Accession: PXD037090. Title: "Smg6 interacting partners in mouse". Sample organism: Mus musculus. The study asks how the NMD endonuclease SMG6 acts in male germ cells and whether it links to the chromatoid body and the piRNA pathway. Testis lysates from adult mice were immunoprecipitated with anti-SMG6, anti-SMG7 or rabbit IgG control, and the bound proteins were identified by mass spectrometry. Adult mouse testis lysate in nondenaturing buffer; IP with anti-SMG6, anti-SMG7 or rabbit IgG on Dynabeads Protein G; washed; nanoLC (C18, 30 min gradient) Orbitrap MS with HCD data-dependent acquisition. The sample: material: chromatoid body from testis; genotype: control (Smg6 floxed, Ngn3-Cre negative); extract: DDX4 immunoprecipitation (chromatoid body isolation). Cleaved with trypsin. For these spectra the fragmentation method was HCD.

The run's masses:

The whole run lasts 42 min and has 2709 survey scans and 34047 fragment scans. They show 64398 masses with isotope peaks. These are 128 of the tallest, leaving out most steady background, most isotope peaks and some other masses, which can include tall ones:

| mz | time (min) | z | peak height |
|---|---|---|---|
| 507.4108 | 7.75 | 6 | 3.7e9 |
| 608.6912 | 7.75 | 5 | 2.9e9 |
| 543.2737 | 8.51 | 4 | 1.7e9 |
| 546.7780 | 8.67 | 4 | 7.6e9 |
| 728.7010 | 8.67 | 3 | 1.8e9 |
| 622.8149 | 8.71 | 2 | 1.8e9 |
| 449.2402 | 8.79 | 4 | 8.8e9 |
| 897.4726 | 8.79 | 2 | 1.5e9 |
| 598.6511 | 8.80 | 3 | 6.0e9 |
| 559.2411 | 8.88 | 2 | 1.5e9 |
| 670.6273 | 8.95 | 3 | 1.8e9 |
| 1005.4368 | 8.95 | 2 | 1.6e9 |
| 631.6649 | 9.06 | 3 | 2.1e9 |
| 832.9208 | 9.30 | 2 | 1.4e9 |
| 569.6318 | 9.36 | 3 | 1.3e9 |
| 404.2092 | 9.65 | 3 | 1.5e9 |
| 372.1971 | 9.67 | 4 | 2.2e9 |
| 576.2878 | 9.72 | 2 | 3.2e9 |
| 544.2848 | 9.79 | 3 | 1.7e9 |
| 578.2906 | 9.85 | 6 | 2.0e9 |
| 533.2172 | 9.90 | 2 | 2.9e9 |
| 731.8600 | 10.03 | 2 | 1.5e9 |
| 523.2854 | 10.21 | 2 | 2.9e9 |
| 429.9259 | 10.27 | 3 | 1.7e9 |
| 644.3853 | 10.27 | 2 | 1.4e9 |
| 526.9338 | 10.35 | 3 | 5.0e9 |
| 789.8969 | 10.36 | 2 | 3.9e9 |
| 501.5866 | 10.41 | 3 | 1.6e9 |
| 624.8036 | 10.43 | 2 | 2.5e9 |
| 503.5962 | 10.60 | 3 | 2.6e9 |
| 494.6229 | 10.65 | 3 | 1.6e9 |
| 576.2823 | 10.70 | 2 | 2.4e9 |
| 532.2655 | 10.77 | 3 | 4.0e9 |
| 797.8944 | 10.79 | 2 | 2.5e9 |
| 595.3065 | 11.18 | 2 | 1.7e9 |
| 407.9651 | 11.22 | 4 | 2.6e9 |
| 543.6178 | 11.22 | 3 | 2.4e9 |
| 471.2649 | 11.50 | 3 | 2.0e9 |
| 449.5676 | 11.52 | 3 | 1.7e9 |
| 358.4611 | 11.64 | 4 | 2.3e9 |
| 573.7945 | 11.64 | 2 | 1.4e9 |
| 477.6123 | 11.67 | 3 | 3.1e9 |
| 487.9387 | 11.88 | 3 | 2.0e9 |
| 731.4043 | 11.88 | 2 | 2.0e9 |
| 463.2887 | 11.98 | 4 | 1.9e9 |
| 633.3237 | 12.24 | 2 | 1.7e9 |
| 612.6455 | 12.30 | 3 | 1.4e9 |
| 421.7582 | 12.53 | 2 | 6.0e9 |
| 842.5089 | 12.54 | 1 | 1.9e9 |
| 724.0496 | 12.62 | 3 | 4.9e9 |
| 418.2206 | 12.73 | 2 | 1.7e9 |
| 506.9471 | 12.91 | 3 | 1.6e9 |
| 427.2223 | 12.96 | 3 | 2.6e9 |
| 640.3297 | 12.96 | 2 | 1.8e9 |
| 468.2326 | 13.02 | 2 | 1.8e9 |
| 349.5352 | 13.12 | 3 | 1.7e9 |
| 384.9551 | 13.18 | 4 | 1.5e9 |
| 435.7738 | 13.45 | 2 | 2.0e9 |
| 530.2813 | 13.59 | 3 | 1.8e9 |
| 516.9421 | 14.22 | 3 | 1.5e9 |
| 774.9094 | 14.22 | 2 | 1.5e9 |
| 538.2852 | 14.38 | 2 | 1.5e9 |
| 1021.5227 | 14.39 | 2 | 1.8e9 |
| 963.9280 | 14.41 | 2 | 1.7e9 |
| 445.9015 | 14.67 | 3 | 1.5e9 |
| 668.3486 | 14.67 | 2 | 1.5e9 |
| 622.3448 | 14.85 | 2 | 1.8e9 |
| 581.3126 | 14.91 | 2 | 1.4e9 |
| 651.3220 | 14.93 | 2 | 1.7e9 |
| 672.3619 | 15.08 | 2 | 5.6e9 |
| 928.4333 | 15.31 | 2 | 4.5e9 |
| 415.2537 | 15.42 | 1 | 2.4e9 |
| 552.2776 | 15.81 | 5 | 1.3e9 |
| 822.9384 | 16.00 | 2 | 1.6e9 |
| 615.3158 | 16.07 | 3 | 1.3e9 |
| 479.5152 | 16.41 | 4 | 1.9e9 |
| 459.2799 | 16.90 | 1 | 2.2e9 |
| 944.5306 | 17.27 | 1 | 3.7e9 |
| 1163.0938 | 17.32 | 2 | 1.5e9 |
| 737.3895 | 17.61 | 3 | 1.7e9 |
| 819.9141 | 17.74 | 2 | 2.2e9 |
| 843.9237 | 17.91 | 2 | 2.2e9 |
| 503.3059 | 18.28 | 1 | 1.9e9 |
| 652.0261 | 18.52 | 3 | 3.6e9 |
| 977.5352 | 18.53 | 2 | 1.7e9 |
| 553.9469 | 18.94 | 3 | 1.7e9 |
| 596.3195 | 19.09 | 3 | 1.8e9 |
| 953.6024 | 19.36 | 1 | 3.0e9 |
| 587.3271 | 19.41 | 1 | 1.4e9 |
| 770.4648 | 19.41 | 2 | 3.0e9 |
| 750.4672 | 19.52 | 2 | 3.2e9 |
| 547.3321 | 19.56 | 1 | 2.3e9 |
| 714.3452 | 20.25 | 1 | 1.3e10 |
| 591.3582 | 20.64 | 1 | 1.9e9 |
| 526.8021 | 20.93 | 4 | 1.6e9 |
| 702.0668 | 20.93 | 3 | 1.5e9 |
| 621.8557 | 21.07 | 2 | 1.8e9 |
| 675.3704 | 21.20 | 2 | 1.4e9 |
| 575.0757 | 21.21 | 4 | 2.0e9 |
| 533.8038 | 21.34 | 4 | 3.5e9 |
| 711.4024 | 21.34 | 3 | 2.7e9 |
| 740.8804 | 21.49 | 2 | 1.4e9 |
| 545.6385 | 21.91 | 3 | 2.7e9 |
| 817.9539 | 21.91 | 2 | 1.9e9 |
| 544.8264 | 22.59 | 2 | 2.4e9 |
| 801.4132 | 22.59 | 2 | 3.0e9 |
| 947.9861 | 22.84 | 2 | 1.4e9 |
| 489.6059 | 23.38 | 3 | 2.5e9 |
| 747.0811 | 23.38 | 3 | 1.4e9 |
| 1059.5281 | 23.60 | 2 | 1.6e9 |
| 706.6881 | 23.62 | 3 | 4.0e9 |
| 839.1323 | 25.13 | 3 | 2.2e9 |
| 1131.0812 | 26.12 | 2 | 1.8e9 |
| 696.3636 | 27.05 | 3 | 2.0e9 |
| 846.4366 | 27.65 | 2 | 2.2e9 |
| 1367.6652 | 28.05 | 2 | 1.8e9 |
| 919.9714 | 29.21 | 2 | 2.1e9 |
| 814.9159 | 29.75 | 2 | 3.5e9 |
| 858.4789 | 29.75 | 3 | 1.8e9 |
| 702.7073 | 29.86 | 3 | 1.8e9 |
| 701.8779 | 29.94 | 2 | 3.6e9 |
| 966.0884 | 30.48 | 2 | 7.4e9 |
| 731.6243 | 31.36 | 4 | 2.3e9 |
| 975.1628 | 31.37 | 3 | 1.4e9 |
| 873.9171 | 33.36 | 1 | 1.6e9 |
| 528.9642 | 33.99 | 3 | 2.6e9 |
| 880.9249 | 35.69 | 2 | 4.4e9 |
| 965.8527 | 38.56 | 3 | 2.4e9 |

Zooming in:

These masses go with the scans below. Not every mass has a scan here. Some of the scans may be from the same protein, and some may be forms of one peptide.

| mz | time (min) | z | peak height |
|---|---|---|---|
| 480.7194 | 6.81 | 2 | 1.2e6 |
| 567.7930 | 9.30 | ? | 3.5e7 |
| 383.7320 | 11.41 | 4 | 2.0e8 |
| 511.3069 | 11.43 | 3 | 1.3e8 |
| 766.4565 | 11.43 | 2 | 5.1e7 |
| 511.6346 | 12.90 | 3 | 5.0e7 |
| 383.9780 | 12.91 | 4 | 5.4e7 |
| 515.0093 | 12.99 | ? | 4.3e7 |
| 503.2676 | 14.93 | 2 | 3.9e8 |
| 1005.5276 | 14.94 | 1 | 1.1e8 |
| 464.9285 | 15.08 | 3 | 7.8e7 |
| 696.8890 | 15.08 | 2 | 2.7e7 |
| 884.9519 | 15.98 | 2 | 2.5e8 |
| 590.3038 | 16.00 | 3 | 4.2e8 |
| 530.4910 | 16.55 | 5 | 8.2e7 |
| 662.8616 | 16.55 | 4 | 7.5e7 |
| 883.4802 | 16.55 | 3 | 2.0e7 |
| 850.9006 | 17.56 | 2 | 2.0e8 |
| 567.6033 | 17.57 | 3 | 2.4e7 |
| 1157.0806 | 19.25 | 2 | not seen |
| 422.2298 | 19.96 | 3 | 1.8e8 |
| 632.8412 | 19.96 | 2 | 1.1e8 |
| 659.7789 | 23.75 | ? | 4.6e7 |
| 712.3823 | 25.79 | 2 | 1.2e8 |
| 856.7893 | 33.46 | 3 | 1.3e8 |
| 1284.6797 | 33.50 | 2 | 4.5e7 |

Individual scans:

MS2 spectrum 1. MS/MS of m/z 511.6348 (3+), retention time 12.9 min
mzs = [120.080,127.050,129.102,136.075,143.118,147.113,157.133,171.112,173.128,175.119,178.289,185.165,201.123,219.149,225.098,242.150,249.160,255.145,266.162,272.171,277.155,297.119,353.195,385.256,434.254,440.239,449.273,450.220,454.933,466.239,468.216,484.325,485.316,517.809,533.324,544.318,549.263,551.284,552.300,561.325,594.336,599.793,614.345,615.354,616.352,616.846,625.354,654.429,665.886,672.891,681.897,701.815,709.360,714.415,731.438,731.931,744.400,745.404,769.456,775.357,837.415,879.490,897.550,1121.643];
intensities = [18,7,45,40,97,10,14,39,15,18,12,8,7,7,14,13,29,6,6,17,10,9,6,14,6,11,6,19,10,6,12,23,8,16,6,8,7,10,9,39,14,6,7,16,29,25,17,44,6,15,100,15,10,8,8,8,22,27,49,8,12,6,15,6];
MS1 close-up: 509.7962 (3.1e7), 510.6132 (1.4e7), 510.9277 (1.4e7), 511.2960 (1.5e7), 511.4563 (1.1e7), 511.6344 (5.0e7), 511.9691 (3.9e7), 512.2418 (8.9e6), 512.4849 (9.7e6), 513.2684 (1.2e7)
Best candidate: AVLQSHKN(+0.98)GIVLPR
Confidence: 0.99
Ion assignments: 175.12 -> y1, 272.17 -> y2, 385.26 -> y3, 484.33 -> y4, 654.43 -> y6, 769.46 -> y7, 897.55 -> y8, 517.81 -> y9++, 1121.64 -> y10, 561.33 -> y10++, 625.35 -> y11++, 681.90 -> y12++, 454.93 -> y12+++, 171.11 -> b2, 440.24 -> b8++, 255.15 -> y2-NH3, 616.35 -> y11-H2O++, 616.85 -> y11-NH3++, 672.89 -> y12-H2O++, 143.12 -> a2, 225.10 -> int(SH), 242.15 -> int(LQ), 266.16 -> int(HK), 353.20 -> int(SHK), 466.24 -> int(LQSH)

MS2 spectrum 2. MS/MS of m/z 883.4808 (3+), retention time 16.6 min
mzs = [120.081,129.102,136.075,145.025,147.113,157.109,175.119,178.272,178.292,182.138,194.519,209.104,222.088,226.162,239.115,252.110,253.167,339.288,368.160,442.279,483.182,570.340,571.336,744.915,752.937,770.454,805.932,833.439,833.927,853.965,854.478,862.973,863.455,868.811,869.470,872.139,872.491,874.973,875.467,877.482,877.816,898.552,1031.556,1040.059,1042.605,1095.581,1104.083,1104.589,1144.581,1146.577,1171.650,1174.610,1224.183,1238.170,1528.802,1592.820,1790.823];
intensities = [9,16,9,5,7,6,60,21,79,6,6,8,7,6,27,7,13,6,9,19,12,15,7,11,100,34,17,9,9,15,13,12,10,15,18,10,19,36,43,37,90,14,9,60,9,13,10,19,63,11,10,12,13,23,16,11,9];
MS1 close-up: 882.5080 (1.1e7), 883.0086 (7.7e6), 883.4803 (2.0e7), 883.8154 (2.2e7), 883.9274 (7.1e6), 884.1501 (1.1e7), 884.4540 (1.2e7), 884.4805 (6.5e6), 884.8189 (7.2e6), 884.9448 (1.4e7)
Best candidate: ATLRQPGFASDYSISRKPNSALLR
Confidence: 0.90
Ion assignments: 175.12 -> y1, 770.45 -> y7, 898.55 -> y8, 752.94 -> y13++, 853.97 -> y15++, 1040.06 -> y19++, 1104.08 -> y20++, 442.28 -> b4, 570.34 -> b5, 1144.58 -> b11, 157.11 -> y1-H2O, 1031.56 -> y19-NH3++, 1095.58 -> y20-NH3++, 877.48 -> parent-H2O+++, 877.82 -> parent-NH3+++, 120.08 -> Imm-F, 136.08 -> Imm-Y, 1104.59 -> y20++ isotope

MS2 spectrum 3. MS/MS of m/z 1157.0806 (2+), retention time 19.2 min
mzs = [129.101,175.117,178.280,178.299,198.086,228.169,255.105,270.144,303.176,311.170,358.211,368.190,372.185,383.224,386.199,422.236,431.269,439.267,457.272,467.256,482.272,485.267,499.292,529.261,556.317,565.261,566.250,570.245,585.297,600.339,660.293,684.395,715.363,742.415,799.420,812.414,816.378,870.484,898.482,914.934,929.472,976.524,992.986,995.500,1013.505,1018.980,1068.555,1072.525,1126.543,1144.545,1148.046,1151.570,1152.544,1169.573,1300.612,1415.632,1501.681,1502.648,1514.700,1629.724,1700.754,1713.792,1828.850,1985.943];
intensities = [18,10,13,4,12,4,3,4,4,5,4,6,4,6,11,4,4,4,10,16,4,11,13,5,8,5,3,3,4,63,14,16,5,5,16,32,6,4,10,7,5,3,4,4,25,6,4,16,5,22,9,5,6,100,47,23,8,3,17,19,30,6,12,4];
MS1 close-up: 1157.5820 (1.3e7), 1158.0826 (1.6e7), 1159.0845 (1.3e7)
Best candidate: GSALGVKADVDMPPYPDTPVQR
Confidence: 0.99
Ion assignments: 175.12 -> y1, 303.18 -> y2, 499.29 -> y4, 600.34 -> y5, 715.36 -> y6, 812.41 -> y7, 1072.53 -> y9, 1169.57 -> y10, 1300.61 -> y11, 1415.63 -> y12, 1514.70 -> y13, 1629.72 -> y14, 1700.75 -> y15, 1828.85 -> y16, 914.93 -> y16++, 992.99 -> y18++, 386.20 -> b5, 485.27 -> b6, 684.40 -> b8, 799.42 -> b9, 898.48 -> b10, 1013.51 -> b11, 1144.55 -> b12, 1713.79 -> b17, 482.27 -> y4-NH3, 1151.57 -> y10-H2O, 1152.54 -> y10-NH3, 198.09 -> b3-H2O, 311.17 -> b4-H2O, 368.19 -> b5-H2O, 467.26 -> b6-H2O, 995.50 -> b11-H2O, 1126.54 -> b12-H2O, 457.27 -> a6, 1148.05 -> parent-H2O++, 228.17 -> int(VK), 570.25 -> int(PPYPD)

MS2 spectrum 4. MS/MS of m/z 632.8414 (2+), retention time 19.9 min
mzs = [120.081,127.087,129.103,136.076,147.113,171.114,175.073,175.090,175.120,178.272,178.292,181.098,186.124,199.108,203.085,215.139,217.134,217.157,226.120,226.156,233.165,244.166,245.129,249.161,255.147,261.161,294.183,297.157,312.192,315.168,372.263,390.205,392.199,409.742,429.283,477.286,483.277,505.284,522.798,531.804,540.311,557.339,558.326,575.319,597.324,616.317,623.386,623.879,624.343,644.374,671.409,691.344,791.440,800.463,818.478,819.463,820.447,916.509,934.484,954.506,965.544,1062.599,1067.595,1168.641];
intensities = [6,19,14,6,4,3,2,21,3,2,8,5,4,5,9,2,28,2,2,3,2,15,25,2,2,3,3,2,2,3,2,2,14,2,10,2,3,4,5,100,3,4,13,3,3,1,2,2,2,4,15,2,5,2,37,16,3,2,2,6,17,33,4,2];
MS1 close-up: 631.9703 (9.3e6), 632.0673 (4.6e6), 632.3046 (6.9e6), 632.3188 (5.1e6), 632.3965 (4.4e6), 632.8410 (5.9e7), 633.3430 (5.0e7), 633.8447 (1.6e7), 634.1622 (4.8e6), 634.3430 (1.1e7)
Best candidate: AMPFFLEGKPK
Confidence: 0.99
Ion assignments: 147.11 -> y1, 244.17 -> y2, 372.26 -> y3, 429.28 -> y4, 558.33 -> y5, 671.41 -> y6, 818.48 -> y7, 409.74 -> y7++, 965.54 -> y8, 483.28 -> y8++, 1062.60 -> y9, 531.80 -> y9++, 597.32 -> y10++, 203.09 -> b2, 129.10 -> y1-H2O, 226.16 -> y2-H2O, 540.31 -> y5-H2O, 800.46 -> y7-H2O, 522.80 -> y9-H2O++, 175.09 -> a2, 186.12 -> int(GK), 217.13 -> int(PF-CO), 233.17 -> int(FL-CO), 245.13 -> int(PF), 261.16 -> int(FL), 297.16 -> int(EGK-H2O), 315.17 -> int(EGK), 390.21 -> int(FLE), 392.20 -> int(PFF), 505.28 -> int(PFFL), 691.34 -> int(PFFLEG), 120.08 -> Imm-F

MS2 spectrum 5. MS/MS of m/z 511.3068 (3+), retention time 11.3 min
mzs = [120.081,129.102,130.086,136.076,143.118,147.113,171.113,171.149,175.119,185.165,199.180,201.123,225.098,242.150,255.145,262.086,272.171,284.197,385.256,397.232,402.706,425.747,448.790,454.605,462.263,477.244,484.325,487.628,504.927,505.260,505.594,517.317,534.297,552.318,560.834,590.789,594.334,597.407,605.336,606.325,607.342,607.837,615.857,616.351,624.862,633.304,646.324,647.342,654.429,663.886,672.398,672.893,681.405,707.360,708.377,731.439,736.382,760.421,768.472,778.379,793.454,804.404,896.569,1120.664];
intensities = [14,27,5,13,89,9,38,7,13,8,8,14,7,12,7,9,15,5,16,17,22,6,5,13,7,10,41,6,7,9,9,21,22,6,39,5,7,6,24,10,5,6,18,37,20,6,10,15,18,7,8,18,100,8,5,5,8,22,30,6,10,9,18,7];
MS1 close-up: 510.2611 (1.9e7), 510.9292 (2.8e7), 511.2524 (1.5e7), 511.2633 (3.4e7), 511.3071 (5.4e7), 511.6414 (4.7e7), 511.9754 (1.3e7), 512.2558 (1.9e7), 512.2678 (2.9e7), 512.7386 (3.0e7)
Relative to scan 1, the neutral mass is about 0.98 Da lighter. Recurring here: scan 1's b2, y1, y2, y3, y4 and y6. Moved by the same mass, divided by the ion's charge: scan 1's y7 to 768.47, y8 to 896.57, y9++ to 517.32, y10 to 1120.66, y10++ to 560.83.
Best candidate: AVLQSHKNGIVLPR
Confidence: 0.99
Ion assignments: 175.12 -> y1, 272.17 -> y2, 385.26 -> y3, 484.33 -> y4, 597.41 -> y5, 654.43 -> y6, 768.47 -> y7, 896.57 -> y8, 448.79 -> y8++, 517.32 -> y9++, 1120.66 -> y10, 560.83 -> y10++, 624.86 -> y11++, 681.41 -> y12++, 454.61 -> y12+++, 487.63 -> y13+++, 171.11 -> b2, 284.20 -> b3, 255.15 -> y2-NH3, 552.32 -> y10-NH3++, 615.86 -> y11-H2O++, 616.35 -> y11-NH3++, 672.40 -> y12-H2O++, 672.89 -> y12-NH3++, 143.12 -> a2, 225.10 -> int(SH), 242.15 -> int(LQ)

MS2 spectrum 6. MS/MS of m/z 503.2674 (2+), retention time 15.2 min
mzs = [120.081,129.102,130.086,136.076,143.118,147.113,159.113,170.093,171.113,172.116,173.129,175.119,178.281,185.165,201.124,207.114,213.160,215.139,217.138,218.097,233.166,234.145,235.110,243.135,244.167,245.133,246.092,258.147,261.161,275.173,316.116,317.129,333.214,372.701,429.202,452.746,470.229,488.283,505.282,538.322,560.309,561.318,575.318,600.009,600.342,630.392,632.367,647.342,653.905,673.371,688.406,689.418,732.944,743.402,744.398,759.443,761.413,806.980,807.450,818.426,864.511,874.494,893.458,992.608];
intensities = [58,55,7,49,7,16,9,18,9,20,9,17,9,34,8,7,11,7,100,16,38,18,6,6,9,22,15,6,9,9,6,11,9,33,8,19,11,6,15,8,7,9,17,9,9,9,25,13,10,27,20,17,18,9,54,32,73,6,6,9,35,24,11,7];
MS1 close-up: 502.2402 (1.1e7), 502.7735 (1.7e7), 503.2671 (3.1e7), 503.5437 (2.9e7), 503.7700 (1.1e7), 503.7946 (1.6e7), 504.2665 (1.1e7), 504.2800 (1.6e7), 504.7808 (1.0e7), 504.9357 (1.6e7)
Best candidate: MLEADLVSK
Confidence: 0.99
Ion assignments: 147.11 -> y1, 234.15 -> y2, 333.21 -> y3, 561.32 -> y5, 632.37 -> y6, 761.41 -> y7, 874.49 -> y8, 245.13 -> b2, 129.10 -> y1-H2O, 130.09 -> y1-NH3, 215.14 -> y4-NH3++, 743.40 -> y7-H2O, 217.14 -> a2, 316.12 -> int(EAD), 429.20 -> int(LEAD)

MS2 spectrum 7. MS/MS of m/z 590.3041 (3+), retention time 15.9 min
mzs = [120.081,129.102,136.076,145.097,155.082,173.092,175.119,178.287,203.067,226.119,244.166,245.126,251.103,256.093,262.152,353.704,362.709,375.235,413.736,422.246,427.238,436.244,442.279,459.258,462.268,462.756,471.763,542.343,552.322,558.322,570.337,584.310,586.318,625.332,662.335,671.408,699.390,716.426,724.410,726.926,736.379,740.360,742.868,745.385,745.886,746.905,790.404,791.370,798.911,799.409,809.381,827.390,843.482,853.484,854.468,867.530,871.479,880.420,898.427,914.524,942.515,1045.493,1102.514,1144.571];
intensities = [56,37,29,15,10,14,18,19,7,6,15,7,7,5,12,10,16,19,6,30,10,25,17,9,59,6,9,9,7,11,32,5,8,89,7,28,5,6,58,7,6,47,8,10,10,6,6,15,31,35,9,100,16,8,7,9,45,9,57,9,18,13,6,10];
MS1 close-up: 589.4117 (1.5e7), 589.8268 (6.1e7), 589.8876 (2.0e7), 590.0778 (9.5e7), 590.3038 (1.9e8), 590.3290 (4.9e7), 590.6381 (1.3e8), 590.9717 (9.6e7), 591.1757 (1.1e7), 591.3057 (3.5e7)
Against scan 2, this peptide measures about 879.53 Da lighter. The peaks in common include that scan's b4, b5, b11 and y1.
Best candidate: ATLRQPGFASDYSISR
Confidence: 0.99
Ion assignments: 175.12 -> y1, 262.15 -> y2, 375.24 -> y3, 462.27 -> y4, 625.33 -> y5, 740.36 -> y6, 827.39 -> y7, 898.43 -> y8, 1045.49 -> y9, 1102.51 -> y10, 798.91 -> y14++, 173.09 -> b2, 442.28 -> b4, 570.34 -> b5, 724.41 -> b7, 362.71 -> b7++, 871.48 -> b8, 436.24 -> b8++, 942.52 -> b9, 471.76 -> b9++, 1144.57 -> b11, 245.13 -> y2-NH3, 809.38 -> y7-H2O, 880.42 -> y8-H2O, 790.40 -> y14-NH3++, 155.08 -> b2-H2O, 552.32 -> b5-H2O, 353.70 -> b7-H2O++, 427.24 -> b8-H2O++, 462.76 -> b9-H2O++, 145.10 -> a2, 542.34 -> a5, 843.48 -> a8, 914.52 -> a9, 203.07 -> int(SD), 226.12 -> int(QP), 251.10 -> int(YS), 120.08 -> Imm-F, 136.08 -> Imm-Y, 799.41 -> y14++ isotope
Apparently also in the isolation window: KQYNQEITDLKQPVLVSQPK (4+, m/z 589.83): 244.17 -> y2, 459.26 -> y4, 558.32 -> y5, 671.41 -> y6, 791.37 -> b6, 867.53 -> y8

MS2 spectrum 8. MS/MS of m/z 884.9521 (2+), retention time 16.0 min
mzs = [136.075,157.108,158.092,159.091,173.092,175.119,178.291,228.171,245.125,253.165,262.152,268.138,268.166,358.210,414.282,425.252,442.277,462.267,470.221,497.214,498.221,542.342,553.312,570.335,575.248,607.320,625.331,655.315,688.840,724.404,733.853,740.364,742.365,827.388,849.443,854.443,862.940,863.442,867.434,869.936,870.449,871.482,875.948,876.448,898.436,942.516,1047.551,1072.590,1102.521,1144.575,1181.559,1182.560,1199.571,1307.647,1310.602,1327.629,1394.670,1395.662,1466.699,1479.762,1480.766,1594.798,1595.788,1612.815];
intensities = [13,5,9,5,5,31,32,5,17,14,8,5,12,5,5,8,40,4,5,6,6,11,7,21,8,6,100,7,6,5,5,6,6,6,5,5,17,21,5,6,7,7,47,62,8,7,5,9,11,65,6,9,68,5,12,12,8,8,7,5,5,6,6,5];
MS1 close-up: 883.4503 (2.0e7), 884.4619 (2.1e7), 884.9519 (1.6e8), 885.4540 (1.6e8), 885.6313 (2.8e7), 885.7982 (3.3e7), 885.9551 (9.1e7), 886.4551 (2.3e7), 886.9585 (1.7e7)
Same neutral mass as scan 7, in a different charge state and at about the same time. The peaks in common include scan 7's y1, y2, y4, y5, y6, y7, y8 and y10.
Best candidate: ATLRQPGFASDYSISR
Confidence: 0.99
Ion assignments: 175.12 -> y1, 262.15 -> y2, 462.27 -> y4, 625.33 -> y5, 740.36 -> y6, 827.39 -> y7, 898.44 -> y8, 1102.52 -> y10, 1199.57 -> y11, 1327.63 -> y12, 742.37 -> y13++, 849.44 -> y15++, 173.09 -> b2, 442.28 -> b4, 570.34 -> b5, 724.40 -> b7, 871.48 -> b8, 942.52 -> b9, 1144.58 -> b11, 1307.65 -> b12, 1394.67 -> b13, 1594.80 -> b15, 157.11 -> y1-H2O, 158.09 -> y1-NH3, 245.13 -> y2-NH3, 358.21 -> y3-NH3, 607.32 -> y5-H2O, 1181.56 -> y11-H2O, 1310.60 -> y12-NH3, 655.32 -> y12-H2O++, 1466.70 -> y13-NH3, 733.85 -> y13-NH3++, 268.17 -> b3-H2O, 425.25 -> b4-NH3, 553.31 -> b5-NH3, 854.44 -> b8-NH3, 688.84 -> b13-H2O++, 414.28 -> a4, 542.34 -> a5, 875.95 -> parent-H2O++, 876.45 -> parent-NH3++, 575.25 -> int(PGFASD), 136.08 -> Imm-Y, 1395.66 -> b13 isotope, 1595.79 -> b15 isotope

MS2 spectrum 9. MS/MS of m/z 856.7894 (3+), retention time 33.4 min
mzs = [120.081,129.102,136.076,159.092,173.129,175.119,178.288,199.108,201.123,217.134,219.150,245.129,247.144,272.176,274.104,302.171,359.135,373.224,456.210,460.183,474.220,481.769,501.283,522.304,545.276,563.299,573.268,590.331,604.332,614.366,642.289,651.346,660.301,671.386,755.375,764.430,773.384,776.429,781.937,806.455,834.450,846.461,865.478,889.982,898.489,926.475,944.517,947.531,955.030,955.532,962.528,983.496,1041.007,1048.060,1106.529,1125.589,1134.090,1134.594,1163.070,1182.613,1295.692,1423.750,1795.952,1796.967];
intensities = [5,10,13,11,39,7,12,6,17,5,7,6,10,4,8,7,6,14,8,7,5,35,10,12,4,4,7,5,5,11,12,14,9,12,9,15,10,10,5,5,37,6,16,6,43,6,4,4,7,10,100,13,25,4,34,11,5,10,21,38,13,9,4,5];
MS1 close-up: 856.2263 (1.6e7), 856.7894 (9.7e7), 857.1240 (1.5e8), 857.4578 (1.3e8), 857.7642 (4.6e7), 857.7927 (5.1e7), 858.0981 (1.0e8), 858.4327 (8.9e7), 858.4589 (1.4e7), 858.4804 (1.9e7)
Best candidate: SLTGDWIPFKQLGYPTLEAYLR
Confidence: 0.99
Ion assignments: 175.12 -> y1, 522.30 -> y4, 651.35 -> y5, 764.43 -> y6, 865.48 -> y7, 962.53 -> y8, 481.77 -> y8++, 1125.59 -> y9, 563.30 -> y9++, 1182.61 -> y10, 1295.69 -> y11, 1423.75 -> y12, 776.43 -> y13++, 1795.95 -> y15, 898.49 -> y15++, 955.03 -> y16++, 1048.06 -> y17++, 1134.09 -> y19++, 201.12 -> b2, 302.17 -> b3, 474.22 -> b5, 660.30 -> b6, 773.38 -> b7, 944.52 -> y8-H2O, 889.98 -> y15-NH3++, 456.21 -> b5-H2O, 642.29 -> b6-H2O, 755.38 -> b7-H2O, 173.13 -> a2, 199.11 -> int(PT), 217.13 -> int(PF-CO), 245.13 -> int(PF), 274.10 -> int(TGD), 359.14 -> int(GDW), 373.22 -> int(PFK), 460.18 -> int(TGDW), 501.28 -> int(PFKQ), 614.37 -> int(PFKQL), 671.39 -> int(PFKQLG), 120.08 -> Imm-F, 136.08 -> Imm-Y, 159.09 -> Imm-W, 955.53 -> y16++ isotope, 1134.59 -> y19++ isotope, 1796.97 -> y15 isotope

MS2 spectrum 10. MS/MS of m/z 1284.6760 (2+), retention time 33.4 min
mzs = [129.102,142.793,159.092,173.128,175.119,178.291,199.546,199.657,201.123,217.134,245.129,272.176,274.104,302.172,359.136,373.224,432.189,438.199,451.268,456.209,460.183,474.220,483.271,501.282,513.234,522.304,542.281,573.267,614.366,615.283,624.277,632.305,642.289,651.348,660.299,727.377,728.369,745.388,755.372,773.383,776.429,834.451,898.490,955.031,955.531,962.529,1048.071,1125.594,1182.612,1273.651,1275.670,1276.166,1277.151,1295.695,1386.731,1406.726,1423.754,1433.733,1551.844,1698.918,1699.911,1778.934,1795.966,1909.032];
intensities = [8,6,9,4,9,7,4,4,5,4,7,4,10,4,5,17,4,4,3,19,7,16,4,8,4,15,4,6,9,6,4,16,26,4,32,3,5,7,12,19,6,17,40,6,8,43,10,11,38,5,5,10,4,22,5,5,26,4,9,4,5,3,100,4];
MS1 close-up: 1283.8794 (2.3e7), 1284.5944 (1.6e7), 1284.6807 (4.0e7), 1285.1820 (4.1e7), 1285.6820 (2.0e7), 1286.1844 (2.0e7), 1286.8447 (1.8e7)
The same neutral mass as scan 9, at another charge and at about the same time. Shared peaks include scan 9's y10, y11, y12, y13++, y15, y15++, y16++ and y17++.
Best candidate: SLTGDWIPFKQLGYPTLEAYLR
Confidence: 0.99
Ion assignments: 175.12 -> y1, 451.27 -> y3, 522.30 -> y4, 651.35 -> y5, 962.53 -> y8, 1125.59 -> y9, 1182.61 -> y10, 1295.70 -> y11, 1423.75 -> y12, 1551.84 -> y13, 776.43 -> y13++, 1698.92 -> y14, 1795.97 -> y15, 898.49 -> y15++, 955.03 -> y16++, 1048.07 -> y17++, 201.12 -> b2, 302.17 -> b3, 474.22 -> b5, 660.30 -> b6, 773.38 -> b7, 1273.65 -> b11, 1386.73 -> b12, 1406.73 -> y12-NH3, 1778.93 -> y15-NH3, 456.21 -> b5-H2O, 642.29 -> b6-H2O, 755.37 -> b7-H2O, 173.13 -> a2, 632.31 -> a6, 745.39 -> a7, 1275.67 -> parent-H2O++, 1276.17 -> parent-NH3++, 217.13 -> int(PF-CO), 245.13 -> int(PF), 274.10 -> int(TGD), 359.14 -> int(GDW), 373.22 -> int(PFK), 460.18 -> int(TGDW), 501.28 -> int(PFKQ), 614.37 -> int(PFKQL), 159.09 -> Imm-W, 955.53 -> y16++ isotope, 1699.91 -> y14 isotope

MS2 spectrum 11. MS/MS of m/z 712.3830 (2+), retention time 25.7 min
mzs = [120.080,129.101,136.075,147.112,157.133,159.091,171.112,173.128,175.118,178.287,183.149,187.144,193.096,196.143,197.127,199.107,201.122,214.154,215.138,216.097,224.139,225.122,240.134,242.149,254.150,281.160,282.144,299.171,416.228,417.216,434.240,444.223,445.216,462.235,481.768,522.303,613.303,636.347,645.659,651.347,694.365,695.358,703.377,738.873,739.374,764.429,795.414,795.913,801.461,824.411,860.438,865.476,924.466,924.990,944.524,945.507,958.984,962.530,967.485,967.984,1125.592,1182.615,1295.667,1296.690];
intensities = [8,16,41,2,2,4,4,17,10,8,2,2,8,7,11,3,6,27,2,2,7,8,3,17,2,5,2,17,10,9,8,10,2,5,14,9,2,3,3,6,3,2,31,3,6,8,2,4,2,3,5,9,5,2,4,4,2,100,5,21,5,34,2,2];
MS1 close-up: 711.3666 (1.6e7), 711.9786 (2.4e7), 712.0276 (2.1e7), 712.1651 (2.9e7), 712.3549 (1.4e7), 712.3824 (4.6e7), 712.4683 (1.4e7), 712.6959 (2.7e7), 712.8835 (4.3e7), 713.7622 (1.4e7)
Compared with scan 10, the neutral mass is about 1144.59 Da lighter. Shared peaks include that scan's y1, y4, y5, y8, y9 and y10. Moved by the same mass: scan 10's b12 to 242.15 (b2 here).
Best candidate: QLGYPTLEAYLR
Confidence: 0.99
Ion assignments: 175.12 -> y1, 522.30 -> y4, 651.35 -> y5, 764.43 -> y6, 865.48 -> y7, 962.53 -> y8, 481.77 -> y8++, 1125.59 -> y9, 1182.62 -> y10, 242.15 -> b2, 299.17 -> b3, 462.24 -> b4, 434.24 -> y3-NH3, 944.52 -> y8-H2O, 945.51 -> y8-NH3, 224.14 -> b2-H2O, 225.12 -> b2-NH3, 281.16 -> b3-H2O, 282.14 -> b3-NH3, 444.22 -> b4-H2O, 214.15 -> a2, 703.38 -> parent-H2O++, 171.11 -> int(LG), 187.14 -> int(TL-CO), 197.13 -> int(TL-H2O), 199.11 -> int(PT), 215.14 -> int(TL), 136.08 -> Imm-Y

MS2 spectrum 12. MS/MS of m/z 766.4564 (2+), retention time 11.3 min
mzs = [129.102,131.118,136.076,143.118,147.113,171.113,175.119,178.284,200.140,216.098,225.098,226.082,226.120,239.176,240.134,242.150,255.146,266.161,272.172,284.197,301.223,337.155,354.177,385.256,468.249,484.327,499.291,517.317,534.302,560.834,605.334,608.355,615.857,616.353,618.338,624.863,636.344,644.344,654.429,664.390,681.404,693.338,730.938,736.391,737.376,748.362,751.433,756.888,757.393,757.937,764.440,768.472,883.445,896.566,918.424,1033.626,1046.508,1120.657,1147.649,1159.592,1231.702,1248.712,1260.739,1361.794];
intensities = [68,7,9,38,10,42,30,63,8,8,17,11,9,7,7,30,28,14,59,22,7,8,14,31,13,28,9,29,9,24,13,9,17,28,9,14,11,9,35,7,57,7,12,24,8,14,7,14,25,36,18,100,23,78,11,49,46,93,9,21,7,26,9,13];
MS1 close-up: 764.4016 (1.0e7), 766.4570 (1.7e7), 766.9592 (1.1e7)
Same neutral mass as scan 5, in a different charge state and at about the same time. Recurring here: scan 5's y6, y7, y8, y9++, y10, y10++, y11++ and y12++.
Best candidate: AVLQSHKNGIVLPR
Confidence: 0.99
Ion assignments: 175.12 -> y1, 272.17 -> y2, 385.26 -> y3, 484.33 -> y4, 654.43 -> y6, 768.47 -> y7, 896.57 -> y8, 1033.63 -> y9, 517.32 -> y9++, 1120.66 -> y10, 560.83 -> y10++, 1248.71 -> y11, 624.86 -> y11++, 1361.79 -> y12, 681.40 -> y12++, 730.94 -> y13++, 171.11 -> b2, 284.20 -> b3, 499.29 -> b5, 636.34 -> b6, 764.44 -> b7, 1147.65 -> b11, 1260.74 -> b12, 255.15 -> y2-NH3, 1231.70 -> y11-NH3, 615.86 -> y11-H2O++, 616.35 -> y11-NH3++, 618.34 -> b6-H2O, 143.12 -> a2, 608.36 -> a6, 757.94 -> parent-NH3++, 216.10 -> int(QS), 225.10 -> int(SH), 242.15 -> int(LQ), 266.16 -> int(HK)
Apparently also in the isolation window: QDKIYFMAGSSRK (2+, m/z 765.89): 147.11 -> y1, 534.30 -> y5, 605.33 -> y6, 883.45 -> y8, 1046.51 -> y9, 1159.59 -> y10

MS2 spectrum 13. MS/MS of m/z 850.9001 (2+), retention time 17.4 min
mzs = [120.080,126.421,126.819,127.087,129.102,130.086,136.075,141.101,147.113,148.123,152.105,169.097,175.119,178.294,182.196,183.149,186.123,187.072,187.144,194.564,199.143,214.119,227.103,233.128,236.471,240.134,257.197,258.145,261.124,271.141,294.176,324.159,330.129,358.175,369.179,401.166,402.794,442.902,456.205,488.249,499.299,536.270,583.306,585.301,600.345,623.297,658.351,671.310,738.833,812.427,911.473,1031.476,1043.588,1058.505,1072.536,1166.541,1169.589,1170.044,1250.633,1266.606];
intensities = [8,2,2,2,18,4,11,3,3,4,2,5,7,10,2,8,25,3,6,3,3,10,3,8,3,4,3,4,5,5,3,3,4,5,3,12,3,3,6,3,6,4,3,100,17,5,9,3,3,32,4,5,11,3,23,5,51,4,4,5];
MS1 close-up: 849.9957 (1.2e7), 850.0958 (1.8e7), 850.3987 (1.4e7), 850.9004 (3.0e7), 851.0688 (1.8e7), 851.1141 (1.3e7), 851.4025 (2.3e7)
Against scan 3, the neutral mass is about 612.36 Da lighter. The peaks in common include scan 3's y1, y4, y5, y7, y9 and y10.
Best candidate: ADVDMPPYPDTPVQR
Confidence: 0.99
Ion assignments: 175.12 -> y1, 499.30 -> y4, 600.35 -> y5, 812.43 -> y7, 488.25 -> y8++, 1072.54 -> y9, 1169.59 -> y10, 585.30 -> y10++, 187.07 -> b2, 401.17 -> b4, 258.15 -> a3, 233.13 -> int(PY-CO), 261.12 -> int(PY), 330.13 -> int(DVD), 358.18 -> int(PPY), 136.08 -> Imm-Y

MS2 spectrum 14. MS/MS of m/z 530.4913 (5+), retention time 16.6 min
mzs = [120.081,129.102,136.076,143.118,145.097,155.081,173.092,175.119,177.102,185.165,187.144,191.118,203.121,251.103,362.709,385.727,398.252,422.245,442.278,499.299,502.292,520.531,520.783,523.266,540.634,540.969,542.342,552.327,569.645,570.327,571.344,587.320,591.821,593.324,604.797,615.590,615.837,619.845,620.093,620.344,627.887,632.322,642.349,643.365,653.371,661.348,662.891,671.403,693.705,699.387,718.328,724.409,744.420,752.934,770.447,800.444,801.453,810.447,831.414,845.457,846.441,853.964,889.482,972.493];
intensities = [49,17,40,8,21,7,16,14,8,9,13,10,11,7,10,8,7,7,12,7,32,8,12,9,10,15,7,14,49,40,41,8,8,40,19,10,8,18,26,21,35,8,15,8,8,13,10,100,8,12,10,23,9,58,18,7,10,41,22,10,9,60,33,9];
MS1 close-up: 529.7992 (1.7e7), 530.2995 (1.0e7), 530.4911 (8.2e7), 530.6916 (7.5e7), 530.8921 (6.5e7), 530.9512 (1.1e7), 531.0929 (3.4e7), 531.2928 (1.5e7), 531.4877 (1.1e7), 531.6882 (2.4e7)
Same neutral mass as scan 2, in a different charge state and at about the same time. Recurring here: scan 2's b4, y1, y7, y13++ and y15++.
Best candidate: ATLRQPGFASDYSISRKPNSALLR
Confidence: 0.99
Ion assignments: 175.12 -> y1, 770.45 -> y7, 385.73 -> y7++, 571.34 -> y10++, 627.89 -> y11++, 671.40 -> y12++, 752.93 -> y13++, 502.29 -> y13+++, 810.45 -> y14++, 540.63 -> y14+++, 853.96 -> y15++, 569.65 -> y15+++, 889.48 -> y16++, 593.32 -> y16+++, 642.35 -> y17+++, 661.35 -> y18+++, 693.71 -> y19+++, 173.09 -> b2, 442.28 -> b4, 724.41 -> b7, 362.71 -> b7++, 662.89 -> y12-NH3++, 744.42 -> y13-NH3++, 845.46 -> y15-NH3++, 155.08 -> b2-H2O, 552.33 -> b5-H2O, 145.10 -> a2, 251.10 -> int(YS), 398.25 -> int(LRQ), 499.30 -> int(TLRQ), 120.08 -> Imm-F, 136.08 -> Imm-Y, 540.97 -> y14+++ isotope

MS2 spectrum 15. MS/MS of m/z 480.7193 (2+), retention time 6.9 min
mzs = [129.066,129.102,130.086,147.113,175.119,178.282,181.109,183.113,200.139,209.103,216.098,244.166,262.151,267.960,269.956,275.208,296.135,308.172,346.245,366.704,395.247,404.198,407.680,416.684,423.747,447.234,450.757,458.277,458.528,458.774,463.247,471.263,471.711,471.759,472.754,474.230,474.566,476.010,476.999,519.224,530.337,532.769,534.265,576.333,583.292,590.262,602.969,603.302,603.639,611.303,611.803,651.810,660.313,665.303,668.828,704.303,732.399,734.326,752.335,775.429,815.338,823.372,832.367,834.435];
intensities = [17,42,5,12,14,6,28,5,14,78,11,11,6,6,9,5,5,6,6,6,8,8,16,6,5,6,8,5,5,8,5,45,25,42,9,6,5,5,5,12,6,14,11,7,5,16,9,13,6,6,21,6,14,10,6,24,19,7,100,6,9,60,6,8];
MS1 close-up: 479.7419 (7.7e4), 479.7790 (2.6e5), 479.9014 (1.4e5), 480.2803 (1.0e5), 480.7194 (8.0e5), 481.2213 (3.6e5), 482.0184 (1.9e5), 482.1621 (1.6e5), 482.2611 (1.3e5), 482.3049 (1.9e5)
Best candidate: HASMSANSR
Confidence: 0.99
Ion assignments: 175.12 -> y1, 262.15 -> y2, 447.23 -> y4, 534.27 -> y5, 665.30 -> y6, 752.34 -> y7, 823.37 -> y8, 209.10 -> b2, 296.14 -> b3, 734.33 -> y7-H2O, 181.11 -> a2, 471.71 -> parent-H2O++

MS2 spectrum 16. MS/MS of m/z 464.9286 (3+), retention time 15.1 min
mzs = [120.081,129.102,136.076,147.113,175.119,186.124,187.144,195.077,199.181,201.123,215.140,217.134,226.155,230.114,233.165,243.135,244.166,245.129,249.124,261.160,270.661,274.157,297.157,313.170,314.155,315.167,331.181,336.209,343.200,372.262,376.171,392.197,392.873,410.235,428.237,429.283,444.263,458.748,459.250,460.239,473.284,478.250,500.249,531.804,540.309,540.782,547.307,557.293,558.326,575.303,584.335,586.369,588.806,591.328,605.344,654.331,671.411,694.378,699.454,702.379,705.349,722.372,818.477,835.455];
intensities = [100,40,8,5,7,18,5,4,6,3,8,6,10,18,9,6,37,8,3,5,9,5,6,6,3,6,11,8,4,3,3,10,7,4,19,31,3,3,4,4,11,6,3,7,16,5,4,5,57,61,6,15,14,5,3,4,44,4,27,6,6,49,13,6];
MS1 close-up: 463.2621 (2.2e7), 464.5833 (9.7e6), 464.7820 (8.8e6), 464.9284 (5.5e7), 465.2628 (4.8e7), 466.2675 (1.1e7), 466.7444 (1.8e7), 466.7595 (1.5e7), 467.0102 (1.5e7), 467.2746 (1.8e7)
Relative to scan 4, the neutral mass is about 128.10 Da heavier. The peaks in common include scan 4's y1, y2, y3, y4, y5, y6, y7 and y9++. Moved by the same mass: scan 4's b2 to 331.18 (b3 here).
Best candidate: KAMPFFLEGKPK
Confidence: 0.99
Ion assignments: 147.11 -> y1, 244.17 -> y2, 372.26 -> y3, 429.28 -> y4, 558.33 -> y5, 671.41 -> y6, 336.21 -> y6++, 818.48 -> y7, 531.80 -> y9++, 331.18 -> b3, 428.24 -> b4, 575.30 -> b5, 722.37 -> b6, 835.46 -> b7, 129.10 -> y1-H2O, 226.16 -> y2-H2O, 270.66 -> y5-H2O++, 588.81 -> y10-NH3++, 313.17 -> b3-H2O, 314.16 -> b3-NH3, 557.29 -> b5-H2O, 705.35 -> b6-NH3, 547.31 -> a5, 694.38 -> a6, 459.25 -> parent-NH3+++, 186.12 -> int(GK), 215.14 -> int(LE-CO), 217.13 -> int(PF-CO), 233.17 -> int(FL-CO), 243.14 -> int(LE), 245.13 -> int(PF), 261.16 -> int(FL), 297.16 -> int(EGK-H2O), 315.17 -> int(EGK), 376.17 -> int(MPF), 392.20 -> int(PFF), 120.08 -> Imm-F

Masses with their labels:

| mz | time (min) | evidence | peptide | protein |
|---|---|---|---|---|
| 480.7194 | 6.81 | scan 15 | HASMSANSR | Tdrd7 |
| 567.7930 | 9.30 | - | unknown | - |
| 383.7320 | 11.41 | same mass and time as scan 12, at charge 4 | AVLQSHKNGIVLPR | Tdrd7 |
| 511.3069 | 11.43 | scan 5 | AVLQSHKNGIVLPR | Tdrd7 |
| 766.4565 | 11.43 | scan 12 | AVLQSHKNGIVLPR | Tdrd7 |
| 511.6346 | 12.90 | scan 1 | AVLQSHKN(+0.98)GIVLPR | Tdrd7 |
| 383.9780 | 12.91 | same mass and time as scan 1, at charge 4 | AVLQSHKN(+0.98)GIVLPR | Tdrd7 |
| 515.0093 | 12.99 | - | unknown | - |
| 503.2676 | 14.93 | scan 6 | MLEADLVSK | Tdrd7 |
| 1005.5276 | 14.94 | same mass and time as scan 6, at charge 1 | MLEADLVSK | Tdrd7 |
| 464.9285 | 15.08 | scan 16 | KAMPFFLEGKPK | Tdrd7 |
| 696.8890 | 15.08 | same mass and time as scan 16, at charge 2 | KAMPFFLEGKPK | Tdrd7 |
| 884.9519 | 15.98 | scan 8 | ATLRQPGFASDYSISR | Tdrd7 |
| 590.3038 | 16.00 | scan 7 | ATLRQPGFASDYSISR | Tdrd7 |
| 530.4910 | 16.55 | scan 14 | ATLRQPGFASDYSISRKPNSALLR | Tdrd7 |
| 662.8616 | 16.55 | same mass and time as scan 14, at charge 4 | ATLRQPGFASDYSISRKPNSALLR | Tdrd7 |
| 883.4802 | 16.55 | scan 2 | ATLRQPGFASDYSISRKPNSALLR | Tdrd7 |
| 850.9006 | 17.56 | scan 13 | ADVDMPPYPDTPVQR | Tdrd7 |
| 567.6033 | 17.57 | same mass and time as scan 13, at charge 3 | ADVDMPPYPDTPVQR | Tdrd7 |
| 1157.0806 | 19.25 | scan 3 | GSALGVKADVDMPPYPDTPVQR | Tdrd7 |
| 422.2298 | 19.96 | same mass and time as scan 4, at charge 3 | AMPFFLEGKPK | Tdrd7 |
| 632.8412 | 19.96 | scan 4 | AMPFFLEGKPK | Tdrd7 |
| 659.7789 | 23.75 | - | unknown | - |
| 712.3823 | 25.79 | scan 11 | QLGYPTLEAYLR | Tdrd7 |
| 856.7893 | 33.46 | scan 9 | SLTGDWIPFKQLGYPTLEAYLR | Tdrd7 |
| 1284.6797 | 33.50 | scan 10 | SLTGDWIPFKQLGYPTLEAYLR | Tdrd7 |

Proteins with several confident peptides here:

- Scans 1, 2, 3, 4, 5, 6, 7, 8, 9, 10, 11, 12, 13, 14, 15 and 16: 11 peptides of Tudor domain-containing protein 7 (Tdrd7, Q8K1H1). These scans cover residues 1-9, 13-26, 33-54, 109-144 and 147-177 of its 1086 residues.